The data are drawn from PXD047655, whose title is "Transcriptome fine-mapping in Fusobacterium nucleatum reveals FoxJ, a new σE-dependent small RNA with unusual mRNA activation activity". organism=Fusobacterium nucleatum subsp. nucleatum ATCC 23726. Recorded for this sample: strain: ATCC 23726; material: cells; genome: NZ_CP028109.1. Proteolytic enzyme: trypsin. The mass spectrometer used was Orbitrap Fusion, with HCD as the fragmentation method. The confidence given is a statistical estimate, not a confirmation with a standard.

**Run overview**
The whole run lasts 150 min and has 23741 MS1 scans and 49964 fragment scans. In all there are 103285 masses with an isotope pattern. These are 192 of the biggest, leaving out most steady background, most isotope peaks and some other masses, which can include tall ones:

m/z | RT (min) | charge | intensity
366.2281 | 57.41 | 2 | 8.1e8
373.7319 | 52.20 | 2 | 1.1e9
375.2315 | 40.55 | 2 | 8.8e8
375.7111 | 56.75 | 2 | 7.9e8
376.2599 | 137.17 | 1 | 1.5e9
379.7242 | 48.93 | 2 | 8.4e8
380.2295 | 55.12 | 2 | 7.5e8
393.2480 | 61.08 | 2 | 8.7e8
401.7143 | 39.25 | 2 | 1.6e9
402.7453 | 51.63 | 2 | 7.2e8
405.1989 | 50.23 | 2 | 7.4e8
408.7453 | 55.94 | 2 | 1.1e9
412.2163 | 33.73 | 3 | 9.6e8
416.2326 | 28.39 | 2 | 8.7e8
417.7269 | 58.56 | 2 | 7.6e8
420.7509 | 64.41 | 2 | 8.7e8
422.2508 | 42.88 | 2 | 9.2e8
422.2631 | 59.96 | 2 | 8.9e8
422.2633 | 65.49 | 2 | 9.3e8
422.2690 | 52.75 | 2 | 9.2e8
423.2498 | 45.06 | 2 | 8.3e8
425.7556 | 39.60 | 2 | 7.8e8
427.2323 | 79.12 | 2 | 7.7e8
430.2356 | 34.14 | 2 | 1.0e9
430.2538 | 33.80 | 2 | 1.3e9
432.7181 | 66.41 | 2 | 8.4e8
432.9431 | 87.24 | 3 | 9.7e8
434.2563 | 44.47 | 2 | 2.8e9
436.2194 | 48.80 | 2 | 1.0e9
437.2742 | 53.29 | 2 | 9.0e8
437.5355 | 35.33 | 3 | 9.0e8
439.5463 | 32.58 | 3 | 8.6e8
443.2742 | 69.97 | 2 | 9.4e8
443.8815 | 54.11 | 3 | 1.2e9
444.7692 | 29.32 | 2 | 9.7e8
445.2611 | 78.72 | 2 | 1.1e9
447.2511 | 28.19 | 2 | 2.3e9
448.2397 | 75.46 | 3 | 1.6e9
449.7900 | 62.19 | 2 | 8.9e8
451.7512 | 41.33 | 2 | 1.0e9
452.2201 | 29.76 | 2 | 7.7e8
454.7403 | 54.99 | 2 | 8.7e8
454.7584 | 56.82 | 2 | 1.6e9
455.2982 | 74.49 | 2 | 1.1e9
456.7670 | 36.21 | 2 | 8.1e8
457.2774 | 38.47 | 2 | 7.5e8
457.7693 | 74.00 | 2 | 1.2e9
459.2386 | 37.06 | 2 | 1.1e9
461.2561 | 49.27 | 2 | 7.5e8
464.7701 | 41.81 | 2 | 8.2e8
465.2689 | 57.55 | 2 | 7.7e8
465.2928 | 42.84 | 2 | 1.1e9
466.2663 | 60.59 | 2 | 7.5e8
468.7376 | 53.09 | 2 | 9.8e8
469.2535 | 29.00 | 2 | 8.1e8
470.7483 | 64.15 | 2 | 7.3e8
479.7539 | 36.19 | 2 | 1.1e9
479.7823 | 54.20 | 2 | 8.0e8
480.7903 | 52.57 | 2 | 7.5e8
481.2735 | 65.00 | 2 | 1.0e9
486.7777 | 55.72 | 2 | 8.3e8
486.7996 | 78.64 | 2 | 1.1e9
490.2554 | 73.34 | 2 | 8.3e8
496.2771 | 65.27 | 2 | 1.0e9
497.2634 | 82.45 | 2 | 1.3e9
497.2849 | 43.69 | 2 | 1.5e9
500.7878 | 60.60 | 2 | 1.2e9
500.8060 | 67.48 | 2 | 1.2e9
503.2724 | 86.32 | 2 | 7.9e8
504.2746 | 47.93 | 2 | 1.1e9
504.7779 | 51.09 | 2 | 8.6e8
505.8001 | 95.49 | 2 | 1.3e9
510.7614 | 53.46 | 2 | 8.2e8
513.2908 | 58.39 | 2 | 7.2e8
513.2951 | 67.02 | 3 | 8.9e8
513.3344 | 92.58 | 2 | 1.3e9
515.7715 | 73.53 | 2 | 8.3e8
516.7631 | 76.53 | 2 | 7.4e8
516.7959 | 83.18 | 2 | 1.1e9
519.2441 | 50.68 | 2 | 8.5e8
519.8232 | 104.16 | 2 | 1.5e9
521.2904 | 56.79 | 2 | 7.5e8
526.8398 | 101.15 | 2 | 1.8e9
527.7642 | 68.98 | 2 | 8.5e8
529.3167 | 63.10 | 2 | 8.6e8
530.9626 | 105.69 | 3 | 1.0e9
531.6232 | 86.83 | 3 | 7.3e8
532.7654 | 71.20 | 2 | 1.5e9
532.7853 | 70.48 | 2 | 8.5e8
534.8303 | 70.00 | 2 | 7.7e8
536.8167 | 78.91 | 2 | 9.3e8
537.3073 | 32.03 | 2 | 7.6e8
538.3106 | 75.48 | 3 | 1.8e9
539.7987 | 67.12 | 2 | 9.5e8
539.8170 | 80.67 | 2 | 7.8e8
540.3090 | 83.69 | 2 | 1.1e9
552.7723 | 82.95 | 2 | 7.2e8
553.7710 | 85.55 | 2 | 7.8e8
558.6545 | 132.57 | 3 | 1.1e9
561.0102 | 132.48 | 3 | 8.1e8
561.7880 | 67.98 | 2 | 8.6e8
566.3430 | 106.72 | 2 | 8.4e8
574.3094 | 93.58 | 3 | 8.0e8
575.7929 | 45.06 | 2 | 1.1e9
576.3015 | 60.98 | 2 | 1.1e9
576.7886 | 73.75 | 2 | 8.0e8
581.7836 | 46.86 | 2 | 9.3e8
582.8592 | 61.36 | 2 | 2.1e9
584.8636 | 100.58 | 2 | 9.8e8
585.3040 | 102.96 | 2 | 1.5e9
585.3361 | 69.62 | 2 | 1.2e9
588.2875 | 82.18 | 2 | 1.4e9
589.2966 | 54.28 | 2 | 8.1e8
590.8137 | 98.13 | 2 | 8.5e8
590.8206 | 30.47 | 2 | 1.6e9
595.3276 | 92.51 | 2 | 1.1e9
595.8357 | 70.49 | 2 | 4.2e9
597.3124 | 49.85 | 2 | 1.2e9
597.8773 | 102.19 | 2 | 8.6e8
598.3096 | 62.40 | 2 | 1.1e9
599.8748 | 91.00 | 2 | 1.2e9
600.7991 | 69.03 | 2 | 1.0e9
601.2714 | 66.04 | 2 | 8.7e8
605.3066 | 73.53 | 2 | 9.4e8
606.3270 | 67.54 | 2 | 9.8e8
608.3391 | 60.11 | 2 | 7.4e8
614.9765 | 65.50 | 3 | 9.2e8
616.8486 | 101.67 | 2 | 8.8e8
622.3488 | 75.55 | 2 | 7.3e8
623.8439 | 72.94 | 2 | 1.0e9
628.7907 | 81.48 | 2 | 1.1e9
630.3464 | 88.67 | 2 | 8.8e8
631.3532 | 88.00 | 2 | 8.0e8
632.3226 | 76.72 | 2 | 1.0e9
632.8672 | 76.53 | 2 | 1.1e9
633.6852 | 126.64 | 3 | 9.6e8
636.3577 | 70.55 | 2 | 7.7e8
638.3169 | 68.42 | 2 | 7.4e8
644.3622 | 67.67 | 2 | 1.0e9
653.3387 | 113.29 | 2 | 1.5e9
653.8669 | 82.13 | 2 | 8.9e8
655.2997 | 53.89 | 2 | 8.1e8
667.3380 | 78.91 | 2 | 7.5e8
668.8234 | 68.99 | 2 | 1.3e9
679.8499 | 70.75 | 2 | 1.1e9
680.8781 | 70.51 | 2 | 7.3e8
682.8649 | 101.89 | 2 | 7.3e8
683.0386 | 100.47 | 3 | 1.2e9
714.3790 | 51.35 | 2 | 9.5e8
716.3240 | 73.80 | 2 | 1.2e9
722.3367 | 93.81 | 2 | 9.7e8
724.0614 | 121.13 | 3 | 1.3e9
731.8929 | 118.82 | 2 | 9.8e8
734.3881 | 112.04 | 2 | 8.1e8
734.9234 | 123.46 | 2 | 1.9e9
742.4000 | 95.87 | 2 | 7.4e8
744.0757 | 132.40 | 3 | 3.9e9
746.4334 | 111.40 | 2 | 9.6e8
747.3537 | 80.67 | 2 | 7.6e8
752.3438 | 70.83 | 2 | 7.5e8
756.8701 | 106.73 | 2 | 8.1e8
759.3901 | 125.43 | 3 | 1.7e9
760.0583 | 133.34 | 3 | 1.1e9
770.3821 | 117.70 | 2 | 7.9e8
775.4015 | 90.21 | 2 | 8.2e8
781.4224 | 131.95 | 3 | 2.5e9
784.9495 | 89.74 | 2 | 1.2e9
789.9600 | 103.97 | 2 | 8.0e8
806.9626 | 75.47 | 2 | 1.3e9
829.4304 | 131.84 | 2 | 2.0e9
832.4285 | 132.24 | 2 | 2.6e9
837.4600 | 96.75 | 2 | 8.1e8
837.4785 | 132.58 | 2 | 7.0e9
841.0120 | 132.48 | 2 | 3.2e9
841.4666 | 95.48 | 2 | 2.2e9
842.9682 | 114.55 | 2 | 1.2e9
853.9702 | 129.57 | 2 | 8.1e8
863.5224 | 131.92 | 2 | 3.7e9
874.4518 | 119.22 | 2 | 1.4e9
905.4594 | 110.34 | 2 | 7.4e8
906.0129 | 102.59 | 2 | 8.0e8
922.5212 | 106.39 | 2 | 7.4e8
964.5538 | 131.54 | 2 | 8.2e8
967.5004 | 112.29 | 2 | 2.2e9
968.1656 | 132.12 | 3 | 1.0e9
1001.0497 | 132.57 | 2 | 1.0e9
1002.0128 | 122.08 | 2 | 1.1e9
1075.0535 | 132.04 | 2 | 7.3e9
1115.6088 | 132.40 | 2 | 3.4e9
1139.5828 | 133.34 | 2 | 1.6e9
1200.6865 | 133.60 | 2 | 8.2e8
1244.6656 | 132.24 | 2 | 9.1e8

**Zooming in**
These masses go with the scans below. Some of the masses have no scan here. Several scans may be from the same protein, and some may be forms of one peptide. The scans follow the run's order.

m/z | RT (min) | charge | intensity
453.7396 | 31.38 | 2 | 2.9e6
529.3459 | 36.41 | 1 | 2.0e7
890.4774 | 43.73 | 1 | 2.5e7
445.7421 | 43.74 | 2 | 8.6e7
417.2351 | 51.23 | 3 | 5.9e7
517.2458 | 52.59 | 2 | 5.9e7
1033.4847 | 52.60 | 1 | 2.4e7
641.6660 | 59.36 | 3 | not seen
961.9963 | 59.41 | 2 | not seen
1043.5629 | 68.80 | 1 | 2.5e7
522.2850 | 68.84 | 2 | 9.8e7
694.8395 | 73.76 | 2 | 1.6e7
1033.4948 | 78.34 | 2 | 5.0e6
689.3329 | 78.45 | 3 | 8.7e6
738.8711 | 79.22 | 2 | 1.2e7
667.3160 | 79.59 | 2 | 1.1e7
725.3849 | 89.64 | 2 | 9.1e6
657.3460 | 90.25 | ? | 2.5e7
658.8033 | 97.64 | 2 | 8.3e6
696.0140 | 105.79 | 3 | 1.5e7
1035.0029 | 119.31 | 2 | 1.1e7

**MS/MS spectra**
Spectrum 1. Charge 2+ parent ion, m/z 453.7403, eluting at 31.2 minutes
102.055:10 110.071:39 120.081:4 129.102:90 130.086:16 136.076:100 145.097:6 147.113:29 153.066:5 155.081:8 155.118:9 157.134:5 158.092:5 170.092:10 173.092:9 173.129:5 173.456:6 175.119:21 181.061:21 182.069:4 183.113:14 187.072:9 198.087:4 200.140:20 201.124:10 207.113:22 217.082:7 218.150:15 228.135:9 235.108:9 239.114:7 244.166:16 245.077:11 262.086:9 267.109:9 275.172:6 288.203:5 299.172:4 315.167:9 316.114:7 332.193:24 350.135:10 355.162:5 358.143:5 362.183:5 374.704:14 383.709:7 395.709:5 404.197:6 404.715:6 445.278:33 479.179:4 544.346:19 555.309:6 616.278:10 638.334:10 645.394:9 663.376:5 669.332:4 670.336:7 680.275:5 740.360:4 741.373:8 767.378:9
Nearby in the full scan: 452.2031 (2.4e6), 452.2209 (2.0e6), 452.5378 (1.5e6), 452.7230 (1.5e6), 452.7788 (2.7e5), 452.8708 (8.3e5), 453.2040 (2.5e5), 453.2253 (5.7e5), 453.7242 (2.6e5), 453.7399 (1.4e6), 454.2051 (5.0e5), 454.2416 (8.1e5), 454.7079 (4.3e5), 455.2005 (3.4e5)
Leading candidate: NM[Oxidation]TVINAK (secure)
Source protein: TonB-dependent receptor plug domain protein (HMPREF0397_0113, D5RA78)
Explained peaks:
129.102 → y1-H2O
130.086 → y1-NH3
147.113 → y1
198.087 → b2-CH4SO
200.140 → y2-H2O
201.124 → y2-NH3
218.150 → y2
262.086 → b2
299.172 → internal INA
315.167 → y3-NH3
332.193 → y3
445.278 → y4
544.346 → y5
645.394 → y6

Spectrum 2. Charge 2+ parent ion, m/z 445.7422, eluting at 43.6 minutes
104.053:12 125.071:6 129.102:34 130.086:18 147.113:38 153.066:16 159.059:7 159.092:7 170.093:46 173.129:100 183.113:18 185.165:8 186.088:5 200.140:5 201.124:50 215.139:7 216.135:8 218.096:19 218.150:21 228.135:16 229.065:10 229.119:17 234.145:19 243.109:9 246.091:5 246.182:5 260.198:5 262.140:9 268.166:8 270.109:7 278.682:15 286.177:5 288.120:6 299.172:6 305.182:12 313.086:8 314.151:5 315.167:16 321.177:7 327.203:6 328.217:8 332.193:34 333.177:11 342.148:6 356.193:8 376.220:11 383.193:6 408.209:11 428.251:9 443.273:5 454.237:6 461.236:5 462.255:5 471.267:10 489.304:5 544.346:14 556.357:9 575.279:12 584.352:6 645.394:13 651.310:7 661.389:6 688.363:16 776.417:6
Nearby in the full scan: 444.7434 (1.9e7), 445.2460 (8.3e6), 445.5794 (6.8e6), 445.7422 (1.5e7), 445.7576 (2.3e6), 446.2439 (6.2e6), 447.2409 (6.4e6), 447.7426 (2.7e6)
Against scan 1, this peptide measures about 16.00 Da lighter. Shared peaks include scan 1's y1, y2, y3, y5 and y6. Moved by the same mass: that scan's b2 to 246.091.
Leading candidate: NMTVINAK (secure)
Source protein: TonB-dependent receptor plug domain protein (HMPREF0397_0113, D5RA78)
Explained peaks:
104.053 → Imm-M
129.102 → y1-H2O
130.086 → y1-NH3
147.113 → y1
200.140 → y2-H2O
201.124 → y2-NH3
218.096 → a2
218.150 → y2
229.065 → b2-NH3
246.091 → b2
299.172 → internal INA
315.167 → y3-NH3
327.203 → internal VIN
332.193 → y3
428.251 → y4-NH3
544.346 → y5
645.394 → y6
Probable second peptide in the scan: IDATLAASK, charge 2, m/z 445.25; its peaks: b2 229.119, y2 234.145, y3 305.182, y4 376.220, y5 489.304, y7 661.389, y8 776.417

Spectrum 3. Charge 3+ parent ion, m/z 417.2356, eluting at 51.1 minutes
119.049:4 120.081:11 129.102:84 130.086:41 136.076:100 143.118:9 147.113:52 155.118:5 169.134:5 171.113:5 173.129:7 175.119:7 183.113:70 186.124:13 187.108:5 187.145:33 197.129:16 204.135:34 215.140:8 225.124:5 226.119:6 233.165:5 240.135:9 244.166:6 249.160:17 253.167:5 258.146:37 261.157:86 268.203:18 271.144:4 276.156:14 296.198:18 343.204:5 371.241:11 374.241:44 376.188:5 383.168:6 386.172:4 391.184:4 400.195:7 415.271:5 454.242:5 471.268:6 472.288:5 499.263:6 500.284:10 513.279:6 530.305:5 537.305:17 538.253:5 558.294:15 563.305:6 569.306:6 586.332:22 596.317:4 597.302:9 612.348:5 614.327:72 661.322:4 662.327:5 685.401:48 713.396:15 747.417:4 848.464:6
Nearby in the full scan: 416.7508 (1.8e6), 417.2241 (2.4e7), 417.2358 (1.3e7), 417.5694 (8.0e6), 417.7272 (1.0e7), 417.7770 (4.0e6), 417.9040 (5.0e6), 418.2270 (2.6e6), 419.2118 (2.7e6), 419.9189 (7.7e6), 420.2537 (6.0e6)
Leading candidate: TIRENVYLGGK (uncertain); or TIRENVYIGGK (uncertain)
Source protein: TonB-dependent receptor plug domain protein (HMPREF0397_0113, D5RA78)
Explained peaks under the best match:
129.102 → y1-H2O
130.086 → y1-NH3
136.076 → Imm-Y
143.118 → internal LG-CO
147.113 → y1
171.113 → internal LG
186.124 → b3 2+
187.108 → y2-NH3
187.145 → a2
197.129 → b2-H2O
204.135 → y2
215.140 → b2
261.157 → y3
371.241 → b3
374.241 → y4
400.195 → internal REN
472.288 → a4
499.263 → internal RENV
500.284 → b4
513.279 → internal IREN
537.305 → y5
586.332 → a5
596.317 → b5-H2O
597.302 → b5-NH3
614.327 → b5
685.401 → a6
713.396 → b6

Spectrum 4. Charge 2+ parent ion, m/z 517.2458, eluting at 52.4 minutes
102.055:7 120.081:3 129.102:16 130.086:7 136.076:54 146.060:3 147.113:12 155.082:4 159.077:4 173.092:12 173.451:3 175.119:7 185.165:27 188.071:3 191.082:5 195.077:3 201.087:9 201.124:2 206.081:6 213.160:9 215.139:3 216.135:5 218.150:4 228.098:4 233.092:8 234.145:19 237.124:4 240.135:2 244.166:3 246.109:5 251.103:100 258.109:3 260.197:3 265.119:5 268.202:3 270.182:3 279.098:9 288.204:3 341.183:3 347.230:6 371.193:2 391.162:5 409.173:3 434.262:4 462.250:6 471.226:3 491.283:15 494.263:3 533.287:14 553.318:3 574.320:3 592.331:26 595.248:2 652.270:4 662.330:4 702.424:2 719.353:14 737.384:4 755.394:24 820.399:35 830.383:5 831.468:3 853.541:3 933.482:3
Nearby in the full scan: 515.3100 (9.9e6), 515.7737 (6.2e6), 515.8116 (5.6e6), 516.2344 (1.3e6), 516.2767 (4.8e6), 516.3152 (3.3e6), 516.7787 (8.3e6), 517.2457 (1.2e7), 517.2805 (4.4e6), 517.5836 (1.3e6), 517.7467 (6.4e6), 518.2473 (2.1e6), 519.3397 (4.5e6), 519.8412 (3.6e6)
Leading candidate: DYYTGSLSK (secure)
Source protein: TonB-dependent receptor plug domain protein (HMPREF0397_0113, D5RA78)
Explained peaks:
129.102 → y1-H2O
130.086 → y1-NH3
136.076 → Imm-Y
147.113 → y1
159.077 → internal TG
201.124 → internal SL
216.135 → y2-H2O
228.098 → internal TGS-H2O
234.145 → y2
237.124 → internal YT-CO
246.109 → internal TGS
251.103 → a2
265.119 → internal YT
279.098 → b2
347.230 → y3
409.173 → internal YTGS
434.262 → y4
491.283 → y5
574.320 → y6-H2O
592.331 → y6
737.384 → y7-H2O
755.394 → y7
Probable second peptide in the scan: VLTGEAGMVR, charge 2, m/z 516.78; its peaks: y1 175.119, b2 213.160, y4 462.250, y5 533.287, y6 662.330, y7 719.353, y8 820.399, y9 933.482

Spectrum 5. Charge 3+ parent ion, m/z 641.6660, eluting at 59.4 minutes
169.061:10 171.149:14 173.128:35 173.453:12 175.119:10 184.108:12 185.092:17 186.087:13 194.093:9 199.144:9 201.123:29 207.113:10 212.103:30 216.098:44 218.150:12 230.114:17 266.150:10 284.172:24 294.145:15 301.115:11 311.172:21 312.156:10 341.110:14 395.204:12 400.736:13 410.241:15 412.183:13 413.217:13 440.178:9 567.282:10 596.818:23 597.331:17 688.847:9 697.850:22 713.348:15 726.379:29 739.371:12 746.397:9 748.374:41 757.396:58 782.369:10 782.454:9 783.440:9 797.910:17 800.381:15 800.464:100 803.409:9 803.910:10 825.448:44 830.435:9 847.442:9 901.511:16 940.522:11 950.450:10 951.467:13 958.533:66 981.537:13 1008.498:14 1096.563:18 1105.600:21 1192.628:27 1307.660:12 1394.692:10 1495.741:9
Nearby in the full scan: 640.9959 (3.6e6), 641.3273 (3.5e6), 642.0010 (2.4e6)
Leading candidate: QTVVTSDSFGTPVRETAK (secure)
Source protein: TonB-dependent receptor plug domain protein (HMPREF0397_0113, D5RA78)
Explained peaks:
171.149 → internal VV-CO
199.144 → internal VV
201.123 → y2-NH3
212.103 → b2-H2O
218.150 → y2
230.114 → b2
311.172 → b3-H2O
312.156 → b3-NH3
400.736 → y7 2+
410.241 → b4-H2O
596.818 → y11 2+
688.847 → y13-H2O 2+
697.850 → y13 2+
713.348 → b7-H2O
739.371 → y14-H2O 2+
748.374 → y14 2+
782.454 → y7-H2O
783.440 → y7-NH3
797.910 → y15 2+
800.381 → b8-H2O
800.464 → y7
847.442 → y16 2+
901.511 → y8
940.522 → y9-H2O
958.533 → y9
1105.600 → y10
1192.628 → y11
1307.660 → y12
1394.692 → y13
1495.741 → y14

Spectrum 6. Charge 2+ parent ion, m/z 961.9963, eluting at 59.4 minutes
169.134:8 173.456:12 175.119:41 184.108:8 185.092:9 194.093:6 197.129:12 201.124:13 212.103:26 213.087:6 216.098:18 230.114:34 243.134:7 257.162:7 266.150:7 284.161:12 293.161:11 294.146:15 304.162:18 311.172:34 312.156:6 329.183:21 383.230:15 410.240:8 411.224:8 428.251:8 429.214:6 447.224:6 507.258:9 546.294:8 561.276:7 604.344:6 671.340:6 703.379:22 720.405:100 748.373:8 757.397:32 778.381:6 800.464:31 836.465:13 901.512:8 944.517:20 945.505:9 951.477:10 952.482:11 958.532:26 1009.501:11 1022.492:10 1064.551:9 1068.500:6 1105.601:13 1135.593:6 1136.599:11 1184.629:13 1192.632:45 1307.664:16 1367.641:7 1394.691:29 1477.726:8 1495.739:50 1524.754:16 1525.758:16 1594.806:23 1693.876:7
The same neutral mass as scan 5, in a different charge state and at about the same time. Shared peaks include scan 5's y8, y9, y10, y11, y12, y13, y14 and y14 2+.
Leading candidate: QTVVTSDSFGTPVRETAK (secure)
Source protein: TonB-dependent receptor plug domain protein (HMPREF0397_0113, D5RA78)
Explained peaks:
169.134 → internal PV-CO
197.129 → internal PV
201.124 → y2-NH3
212.103 → b2-H2O
213.087 → b2-NH3
230.114 → b2
311.172 → b3-H2O
312.156 → b3-NH3
329.183 → b3
410.240 → b4-H2O
411.224 → b4-NH3
428.251 → b4
604.344 → y5
748.373 → y14 2+
800.464 → y7
901.512 → y8
958.532 → y9
1105.601 → y10
1192.632 → y11
1307.664 → y12
1394.691 → y13
1477.726 → y14-H2O
1495.739 → y14
1594.806 → y15
1693.876 → y16

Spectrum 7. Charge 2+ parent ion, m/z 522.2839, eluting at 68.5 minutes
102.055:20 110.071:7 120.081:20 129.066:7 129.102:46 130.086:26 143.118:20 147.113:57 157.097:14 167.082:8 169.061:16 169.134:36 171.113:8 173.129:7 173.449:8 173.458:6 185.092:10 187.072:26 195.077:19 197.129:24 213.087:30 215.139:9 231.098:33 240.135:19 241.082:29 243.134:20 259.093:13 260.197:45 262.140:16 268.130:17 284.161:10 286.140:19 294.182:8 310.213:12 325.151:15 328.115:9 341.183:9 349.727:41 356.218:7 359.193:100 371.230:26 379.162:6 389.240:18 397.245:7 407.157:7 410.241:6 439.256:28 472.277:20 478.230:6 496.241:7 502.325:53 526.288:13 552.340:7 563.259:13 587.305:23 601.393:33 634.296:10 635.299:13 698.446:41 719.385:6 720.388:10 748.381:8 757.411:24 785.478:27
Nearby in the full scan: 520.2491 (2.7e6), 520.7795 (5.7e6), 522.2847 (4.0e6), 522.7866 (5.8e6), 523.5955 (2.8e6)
Leading candidate: EESPVLELK (secure)
Source protein: TonB-dependent receptor plug domain protein (HMPREF0397_0113, D5RA78)
Explained peaks:
102.055 → a1
129.102 → y1-H2O
130.086 → y1-NH3
147.113 → y1
231.098 → a2
241.082 → b2-H2O
259.093 → b2
260.197 → y2
284.161 → internal SPV
310.213 → internal PVL
328.115 → b3-H2O
349.727 → y6 2+
356.218 → internal LEL
371.230 → y3-H2O
389.240 → y3
397.245 → internal SPVL
439.256 → internal PVLE
502.325 → y4
552.340 → internal PVLEL
601.393 → y5
698.446 → y6
785.478 → y7

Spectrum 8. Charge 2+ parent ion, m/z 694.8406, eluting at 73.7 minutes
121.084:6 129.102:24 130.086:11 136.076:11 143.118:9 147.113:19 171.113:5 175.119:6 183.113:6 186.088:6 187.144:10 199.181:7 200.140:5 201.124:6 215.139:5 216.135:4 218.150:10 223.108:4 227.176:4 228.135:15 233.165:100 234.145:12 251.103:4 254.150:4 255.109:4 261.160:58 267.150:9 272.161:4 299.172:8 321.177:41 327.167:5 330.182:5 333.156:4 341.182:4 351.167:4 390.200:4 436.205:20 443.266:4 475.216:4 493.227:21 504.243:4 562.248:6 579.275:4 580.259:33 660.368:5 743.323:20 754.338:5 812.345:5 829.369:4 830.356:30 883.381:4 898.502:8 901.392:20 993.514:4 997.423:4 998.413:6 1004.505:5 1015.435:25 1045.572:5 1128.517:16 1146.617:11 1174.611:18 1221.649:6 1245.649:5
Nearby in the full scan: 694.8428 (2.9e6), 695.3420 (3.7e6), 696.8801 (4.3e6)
Leading candidate: FLLNASYSGN[Deamidated]SSK (secure)
Source protein: TonB-dependent receptor plug domain protein (HMPREF0397_0113, D5RA78)
Explained peaks:
129.102 → y1-H2O
130.086 → y1-NH3
136.076 → Imm-Y
147.113 → y1
186.088 → internal NA
199.181 → internal LL-CO
200.140 → internal LN-CO
216.135 → y2-H2O
223.108 → internal SY-CO
227.176 → internal LL
228.135 → internal LN
233.165 → a2
234.145 → y2
251.103 → internal SY
261.160 → b2
299.172 → internal LNA
321.177 → y3
436.205 → y4
475.216 → y5-H2O
493.227 → y5
562.248 → y6-H2O
580.259 → y6
743.323 → y7
812.345 → y8-H2O
830.356 → y8
883.381 → y9-H2O
901.392 → y9
997.423 → y10-H2O
998.413 → y10-NH3
1015.435 → y10
1128.517 → y11

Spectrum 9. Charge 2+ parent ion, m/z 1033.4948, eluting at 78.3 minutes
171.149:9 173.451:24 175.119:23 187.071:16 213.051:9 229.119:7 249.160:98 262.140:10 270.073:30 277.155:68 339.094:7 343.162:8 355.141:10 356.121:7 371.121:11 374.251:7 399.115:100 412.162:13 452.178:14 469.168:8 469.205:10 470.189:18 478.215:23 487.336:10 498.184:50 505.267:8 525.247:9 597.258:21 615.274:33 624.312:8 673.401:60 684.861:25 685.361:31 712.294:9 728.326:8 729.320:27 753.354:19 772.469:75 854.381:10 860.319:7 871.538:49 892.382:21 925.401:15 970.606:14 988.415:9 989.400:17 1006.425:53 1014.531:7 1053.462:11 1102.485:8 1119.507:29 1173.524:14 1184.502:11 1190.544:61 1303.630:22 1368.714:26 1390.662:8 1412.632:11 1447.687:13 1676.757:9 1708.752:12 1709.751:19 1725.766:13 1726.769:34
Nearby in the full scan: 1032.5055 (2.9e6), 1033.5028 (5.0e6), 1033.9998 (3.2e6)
Leading candidate: YLLDNGSIAINYNHSEDK (secure)
Source protein: TonB-dependent receptor plug domain protein (HMPREF0397_0113, D5RA78)
Explained peaks:
249.160 → a2
262.140 → y2
277.155 → b2
343.162 → internal LDN
469.168 → internal HSED
478.215 → y4
505.267 → b4
597.258 → y5-H2O
615.274 → y5
712.294 → y6-NH3
729.320 → y6
892.382 → y7
988.415 → y8-H2O
989.400 → y8-NH3
1006.425 → y8
1102.485 → y9-NH3
1119.507 → y9
1173.524 → y10-NH3
1190.544 → y10
1303.630 → y11
1390.662 → y12
1447.687 → y13
1676.757 → y15

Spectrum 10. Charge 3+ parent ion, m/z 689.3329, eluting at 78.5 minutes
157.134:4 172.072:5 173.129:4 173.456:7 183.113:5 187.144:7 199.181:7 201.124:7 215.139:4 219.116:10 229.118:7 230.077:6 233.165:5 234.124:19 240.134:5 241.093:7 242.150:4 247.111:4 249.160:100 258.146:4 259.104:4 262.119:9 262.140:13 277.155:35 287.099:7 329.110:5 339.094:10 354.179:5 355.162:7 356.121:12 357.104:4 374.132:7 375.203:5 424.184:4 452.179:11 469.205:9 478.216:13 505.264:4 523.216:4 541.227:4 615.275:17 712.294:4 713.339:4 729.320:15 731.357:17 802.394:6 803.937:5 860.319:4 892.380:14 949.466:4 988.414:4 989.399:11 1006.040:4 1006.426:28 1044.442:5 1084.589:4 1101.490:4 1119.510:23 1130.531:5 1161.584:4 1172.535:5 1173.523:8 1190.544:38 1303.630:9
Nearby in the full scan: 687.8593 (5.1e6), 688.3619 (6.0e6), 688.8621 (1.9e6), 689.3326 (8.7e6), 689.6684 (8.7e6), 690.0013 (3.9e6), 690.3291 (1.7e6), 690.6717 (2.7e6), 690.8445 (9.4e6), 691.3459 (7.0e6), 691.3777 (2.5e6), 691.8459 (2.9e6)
Same neutral mass as scan 9, at another charge and at about the same time. Recurring here: that scan's y4, y5, y6, y7, y8, y9, y10 and y11.
Leading candidate: YLLDNGSIAINYNHSEDK (secure)
Source protein: TonB-dependent receptor plug domain protein (HMPREF0397_0113, D5RA78)
Explained peaks:
172.072 → internal NG
173.129 → internal SI-CO
183.113 → internal SI-H2O
201.124 → internal SI
229.118 → internal LD
230.077 → internal DN
240.134 → internal GSI-H2O
241.093 → internal NGS-H2O
249.160 → a2
258.146 → internal GSI
259.104 → internal NGS
262.140 → y2
277.155 → b2
287.099 → internal DNG
374.132 → internal DNGS
478.216 → y4
505.264 → b4
615.275 → y5
712.294 → y6-NH3
729.320 → y6
892.380 → y7
988.414 → y8-H2O
989.399 → y8-NH3
1006.426 → y8
1101.490 → y9-H2O
1119.510 → y9
1172.535 → y10-H2O
1173.523 → y10-NH3
1190.544 → y10
1303.630 → y11

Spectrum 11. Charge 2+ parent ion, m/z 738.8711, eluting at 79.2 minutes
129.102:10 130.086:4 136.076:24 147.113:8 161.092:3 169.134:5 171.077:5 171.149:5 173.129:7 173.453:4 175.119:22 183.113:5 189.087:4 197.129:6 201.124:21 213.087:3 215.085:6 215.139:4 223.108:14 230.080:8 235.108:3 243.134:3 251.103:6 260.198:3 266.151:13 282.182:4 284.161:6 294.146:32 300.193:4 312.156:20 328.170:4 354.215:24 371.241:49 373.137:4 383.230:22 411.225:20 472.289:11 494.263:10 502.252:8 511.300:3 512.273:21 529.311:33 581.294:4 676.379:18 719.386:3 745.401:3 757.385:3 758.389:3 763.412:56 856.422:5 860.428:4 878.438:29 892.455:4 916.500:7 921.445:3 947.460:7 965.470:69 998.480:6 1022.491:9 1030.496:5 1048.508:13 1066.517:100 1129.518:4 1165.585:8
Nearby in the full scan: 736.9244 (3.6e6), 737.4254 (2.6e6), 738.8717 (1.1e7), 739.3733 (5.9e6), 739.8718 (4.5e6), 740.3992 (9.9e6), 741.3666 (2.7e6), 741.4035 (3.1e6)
Leading candidate: [Gln->pyro-Glu]-QTVVTSDSFGTPVR (secure)
Source protein: TonB-dependent receptor plug domain protein (HMPREF0397_0113, D5RA78)
Explained peaks:
161.092 → internal TS-CO
169.134 → internal PV-CO
171.077 → internal TS-H2O
173.129 → internal TV-CO
175.119 → y1
183.113 → internal TV-H2O
189.087 → internal TS
197.129 → internal PV
201.124 → internal TV
213.087 → b2
235.108 → internal SF
282.182 → internal TVV-H2O
284.161 → a3
294.146 → b3-H2O
300.193 → internal TVV
312.156 → b3
354.215 → y3-NH3
371.241 → y3
383.230 → a4
411.225 → b4
472.289 → y4
494.263 → b5-H2O
511.300 → y5-H2O
512.273 → b5
529.311 → y5
581.294 → b6-H2O
676.379 → y6
745.401 → y7-H2O
763.412 → y7
860.428 → y8-H2O
878.438 → y8
947.460 → y9-H2O
965.470 → y9
1048.508 → y10-H2O
1066.517 → y10
1165.585 → y11

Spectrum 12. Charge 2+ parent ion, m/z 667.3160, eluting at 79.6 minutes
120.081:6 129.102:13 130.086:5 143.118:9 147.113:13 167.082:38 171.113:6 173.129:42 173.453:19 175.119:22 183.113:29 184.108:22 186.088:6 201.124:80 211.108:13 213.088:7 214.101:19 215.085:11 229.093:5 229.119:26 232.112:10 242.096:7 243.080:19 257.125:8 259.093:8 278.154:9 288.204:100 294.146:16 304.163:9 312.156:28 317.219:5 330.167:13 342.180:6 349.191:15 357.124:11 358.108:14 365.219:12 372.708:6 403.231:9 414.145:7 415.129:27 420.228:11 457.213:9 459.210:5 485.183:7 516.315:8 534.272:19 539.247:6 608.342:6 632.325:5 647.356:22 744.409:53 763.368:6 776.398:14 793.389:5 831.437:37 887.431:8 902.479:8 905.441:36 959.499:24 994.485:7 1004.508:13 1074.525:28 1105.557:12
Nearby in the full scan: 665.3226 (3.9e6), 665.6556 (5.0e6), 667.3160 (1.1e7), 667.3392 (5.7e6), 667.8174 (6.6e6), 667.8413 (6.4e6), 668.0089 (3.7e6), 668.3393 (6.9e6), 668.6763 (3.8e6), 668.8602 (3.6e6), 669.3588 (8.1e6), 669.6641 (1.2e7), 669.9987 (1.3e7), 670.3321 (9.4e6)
Leading candidate: QMDGASPMLDLR (uncertain); or QMDGASPMIDLR (uncertain)
Source protein: TonB-dependent receptor plug domain protein (HMPREF0397_0113, D5RA78)
Explained peaks under the best match:
175.119 → y1
232.112 → a2
242.096 → b2-H2O
243.080 → b2-NH3
288.204 → y2
357.124 → b3-H2O
358.108 → b3-NH3
372.708 → y6 2+
403.231 → y3
414.145 → b4-H2O
415.129 → b4-NH3
457.213 → internal PMLD
485.183 → b5-H2O
516.315 → y4
647.356 → y5
744.409 → y6
831.437 → y7
902.479 → y8
959.499 → y9
1074.525 → y10

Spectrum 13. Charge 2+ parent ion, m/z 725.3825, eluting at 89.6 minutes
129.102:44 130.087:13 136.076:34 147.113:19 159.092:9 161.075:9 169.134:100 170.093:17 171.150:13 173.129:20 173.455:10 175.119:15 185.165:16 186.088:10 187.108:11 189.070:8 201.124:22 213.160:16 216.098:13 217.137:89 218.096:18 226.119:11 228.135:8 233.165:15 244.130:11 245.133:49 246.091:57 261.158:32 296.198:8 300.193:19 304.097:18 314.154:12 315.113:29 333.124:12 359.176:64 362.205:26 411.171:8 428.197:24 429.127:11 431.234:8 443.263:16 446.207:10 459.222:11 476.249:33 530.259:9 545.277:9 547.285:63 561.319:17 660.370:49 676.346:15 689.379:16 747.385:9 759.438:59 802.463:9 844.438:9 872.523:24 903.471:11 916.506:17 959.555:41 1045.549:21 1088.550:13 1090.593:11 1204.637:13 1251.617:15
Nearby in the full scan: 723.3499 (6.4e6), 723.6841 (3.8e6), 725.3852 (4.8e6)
Leading candidate: LMNMSIVIANTNK at M+1 (probable)
Source protein: a variant or close relative of Galactokinase (galK, Q8RHD0)
Explained peaks:
129.102 → y1-H2O
130.087 → y1-NH3
147.113 → y1
173.129 → internal SI-CO
185.165 → internal IV-CO
186.088 → internal AN
201.124 → internal SI
213.160 → internal IV
216.098 → internal NT
217.137 → a2
218.096 → internal MN-CO
244.130 → y2-NH3
245.133 → b2
246.091 → internal MN
261.158 → y2
300.193 → internal SIV
315.113 → internal NMS-H2O
333.124 → internal NMS
359.176 → b3
362.205 → y3
431.234 → internal MSIV
446.207 → internal NMSI
459.222 → y4-NH3
476.249 → y4
530.259 → y5-NH3
547.285 → y5
660.370 → y6
759.438 → y7
872.523 → y8
959.555 → y9
1090.593 → y10
1204.637 → y11

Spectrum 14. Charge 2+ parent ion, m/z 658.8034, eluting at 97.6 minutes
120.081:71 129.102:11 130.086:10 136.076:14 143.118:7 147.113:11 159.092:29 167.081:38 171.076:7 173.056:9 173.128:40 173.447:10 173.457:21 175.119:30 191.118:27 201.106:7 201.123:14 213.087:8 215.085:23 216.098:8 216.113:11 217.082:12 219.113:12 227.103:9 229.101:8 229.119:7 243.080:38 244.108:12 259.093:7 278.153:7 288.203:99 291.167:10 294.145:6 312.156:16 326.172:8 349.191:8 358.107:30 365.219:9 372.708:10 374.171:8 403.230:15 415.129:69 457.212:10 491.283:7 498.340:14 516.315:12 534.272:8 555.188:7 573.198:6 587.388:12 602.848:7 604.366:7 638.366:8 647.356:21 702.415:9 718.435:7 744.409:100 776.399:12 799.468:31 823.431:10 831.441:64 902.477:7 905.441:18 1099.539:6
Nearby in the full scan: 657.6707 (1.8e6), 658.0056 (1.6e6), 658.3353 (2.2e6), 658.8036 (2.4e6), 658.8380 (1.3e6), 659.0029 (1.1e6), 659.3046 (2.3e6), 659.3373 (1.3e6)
Leading candidate: [Gln->pyro-Glu]-QMDGASPMLDLR (uncertain); or [Gln->pyro-Glu]-QMDGASPMIDLR (uncertain)
Source protein: TonB-dependent receptor plug domain protein (HMPREF0397_0113, D5RA78)
Explained peaks under the best match:
173.056 → internal DG
175.119 → y1
201.106 → internal PM-CO
201.123 → internal LD-CO
215.085 → a2
216.098 → internal GAS
229.101 → internal PM
229.119 → internal LD
243.080 → b2
288.203 → y2
358.107 → b3
372.708 → y6 2+
403.230 → y3
415.129 → b4
457.212 → internal PMLD
516.315 → y4
555.188 → b6-H2O
573.198 → b6
647.356 → y5
744.409 → y6
831.441 → y7
902.477 → y8

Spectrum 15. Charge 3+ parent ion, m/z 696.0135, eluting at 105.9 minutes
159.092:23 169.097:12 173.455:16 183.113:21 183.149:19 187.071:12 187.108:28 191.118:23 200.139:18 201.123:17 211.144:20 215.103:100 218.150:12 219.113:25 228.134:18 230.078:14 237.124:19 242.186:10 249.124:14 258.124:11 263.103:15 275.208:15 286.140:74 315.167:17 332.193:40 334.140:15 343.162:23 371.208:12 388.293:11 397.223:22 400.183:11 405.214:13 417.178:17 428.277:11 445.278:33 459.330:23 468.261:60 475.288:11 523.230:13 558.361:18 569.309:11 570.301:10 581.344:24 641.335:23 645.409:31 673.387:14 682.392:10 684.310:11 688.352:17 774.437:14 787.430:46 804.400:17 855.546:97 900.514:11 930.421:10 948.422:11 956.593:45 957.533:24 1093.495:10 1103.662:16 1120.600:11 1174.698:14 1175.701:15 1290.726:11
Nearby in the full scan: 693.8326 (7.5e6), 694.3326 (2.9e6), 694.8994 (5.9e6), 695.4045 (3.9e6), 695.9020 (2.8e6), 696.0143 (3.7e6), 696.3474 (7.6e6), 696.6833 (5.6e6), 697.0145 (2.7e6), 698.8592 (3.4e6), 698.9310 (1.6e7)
Leading candidate: QVGSWSGYTYGINDIINAK (secure)
Source protein: TonB-dependent receptor plug domain protein (HMPREF0397_0113, D5RA78)
Explained peaks:
159.092 → Imm-W
200.139 → a2
201.123 → y2-NH3
218.150 → y2
228.134 → b2
315.167 → y3-NH3
332.193 → y3
343.162 → internal IND
400.183 → internal GIND
445.278 → y4
558.361 → y5
673.387 → y6
684.310 → b7-H2O
787.430 → y7
900.514 → y8
948.422 → b9-H2O
957.533 → y9
1120.600 → y10

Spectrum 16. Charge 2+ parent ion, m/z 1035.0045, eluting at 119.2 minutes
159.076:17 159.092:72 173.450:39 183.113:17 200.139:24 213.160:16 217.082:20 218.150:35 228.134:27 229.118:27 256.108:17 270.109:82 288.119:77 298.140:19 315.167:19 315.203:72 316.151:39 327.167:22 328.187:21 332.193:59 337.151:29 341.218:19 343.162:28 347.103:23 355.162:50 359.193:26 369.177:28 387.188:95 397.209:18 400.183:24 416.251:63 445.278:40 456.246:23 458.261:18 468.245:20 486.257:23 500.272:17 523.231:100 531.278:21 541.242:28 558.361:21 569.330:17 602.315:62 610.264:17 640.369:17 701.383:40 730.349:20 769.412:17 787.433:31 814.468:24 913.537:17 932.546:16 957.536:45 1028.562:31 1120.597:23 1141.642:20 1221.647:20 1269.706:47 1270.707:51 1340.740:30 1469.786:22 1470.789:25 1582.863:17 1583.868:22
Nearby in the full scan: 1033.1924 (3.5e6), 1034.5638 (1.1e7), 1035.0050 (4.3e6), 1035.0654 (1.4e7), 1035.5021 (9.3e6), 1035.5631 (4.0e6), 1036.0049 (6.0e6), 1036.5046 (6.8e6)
Relative to scan 15, the neutral mass is about 17.02 Da lighter. The peaks in common include scan 15's y2, y3, y4, y5, y7, y9 and y10.
Leading candidate: [Gln->pyro-Glu]-QVGSWSGYTYGINDIINAK (secure)
Source protein: TonB-dependent receptor plug domain protein (HMPREF0397_0113, D5RA78)
Explained peaks:
159.092 → Imm-W
183.113 → a2
200.139 → y2-H2O
218.150 → y2
315.167 → y3-NH3
327.167 → a4
332.193 → y3
337.151 → b4-H2O
341.218 → internal IIN
343.162 → internal IND
355.162 → b4
400.183 → internal GIND
445.278 → y4
456.246 → internal INDI
523.231 → b5-H2O
541.242 → b5
558.361 → y5
610.264 → b6-H2O
787.433 → y7
957.536 → y9
1120.597 → y10
1221.647 → y11

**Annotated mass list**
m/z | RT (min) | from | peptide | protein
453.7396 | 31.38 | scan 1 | NM[Oxidation]TVINAK | TonB-dependent receptor plug domain protein (D5RA78)
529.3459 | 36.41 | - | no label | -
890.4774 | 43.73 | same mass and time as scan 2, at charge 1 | NMTVINAK | TonB-dependent receptor plug domain protein (D5RA78)
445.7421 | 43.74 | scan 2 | NMTVINAK | TonB-dependent receptor plug domain protein (D5RA78)
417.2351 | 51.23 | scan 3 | TIRENVYLGGK (I or L uncertain) | TonB-dependent receptor plug domain protein (D5RA78)
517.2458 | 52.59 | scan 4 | DYYTGSLSK | TonB-dependent receptor plug domain protein (D5RA78)
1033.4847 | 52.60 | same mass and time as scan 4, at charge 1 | DYYTGSLSK | TonB-dependent receptor plug domain protein (D5RA78)
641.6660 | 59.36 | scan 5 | QTVVTSDSFGTPVRETAK | TonB-dependent receptor plug domain protein (D5RA78)
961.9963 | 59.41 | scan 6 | QTVVTSDSFGTPVRETAK | TonB-dependent receptor plug domain protein (D5RA78)
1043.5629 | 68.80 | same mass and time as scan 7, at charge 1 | EESPVLELK | TonB-dependent receptor plug domain protein (D5RA78)
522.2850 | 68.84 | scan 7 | EESPVLELK | TonB-dependent receptor plug domain protein (D5RA78)
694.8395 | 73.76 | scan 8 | FLLNASYSGN[Deamidated]SSK | TonB-dependent receptor plug domain protein (D5RA78)
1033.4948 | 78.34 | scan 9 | YLLDNGSIAINYNHSEDK | TonB-dependent receptor plug domain protein (D5RA78)
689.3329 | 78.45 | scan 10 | YLLDNGSIAINYNHSEDK | TonB-dependent receptor plug domain protein (D5RA78)
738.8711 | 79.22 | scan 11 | [Gln->pyro-Glu]-QTVVTSDSFGTPVR | TonB-dependent receptor plug domain protein (D5RA78)
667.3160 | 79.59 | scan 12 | QMDGASPMLDLR (I or L uncertain) | TonB-dependent receptor plug domain protein (D5RA78)
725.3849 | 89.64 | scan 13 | LMNMSIVIANTNK at M+1 | a variant or close relative of galK
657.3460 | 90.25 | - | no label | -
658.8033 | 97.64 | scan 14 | [Gln->pyro-Glu]-QMDGASPMLDLR (I or L uncertain) | TonB-dependent receptor plug domain protein (D5RA78)
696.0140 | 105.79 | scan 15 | QVGSWSGYTYGINDIINAK | TonB-dependent receptor plug domain protein (D5RA78)
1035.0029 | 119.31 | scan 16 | [Gln->pyro-Glu]-QVGSWSGYTYGINDIINAK | TonB-dependent receptor plug domain protein (D5RA78)

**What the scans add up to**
- Scans 1, 2, 3, 4, 5, 6, 7, 8, 9, 10, 11, 12, 14, 15 and 16: 10 peptides of TonB-dependent receptor plug domain protein (HMPREF0397_0113, D5RA78). These scans cover residues 21-55, 79-90, 173-183, 188-200, 225-251 and 260-278 of its 657 residues.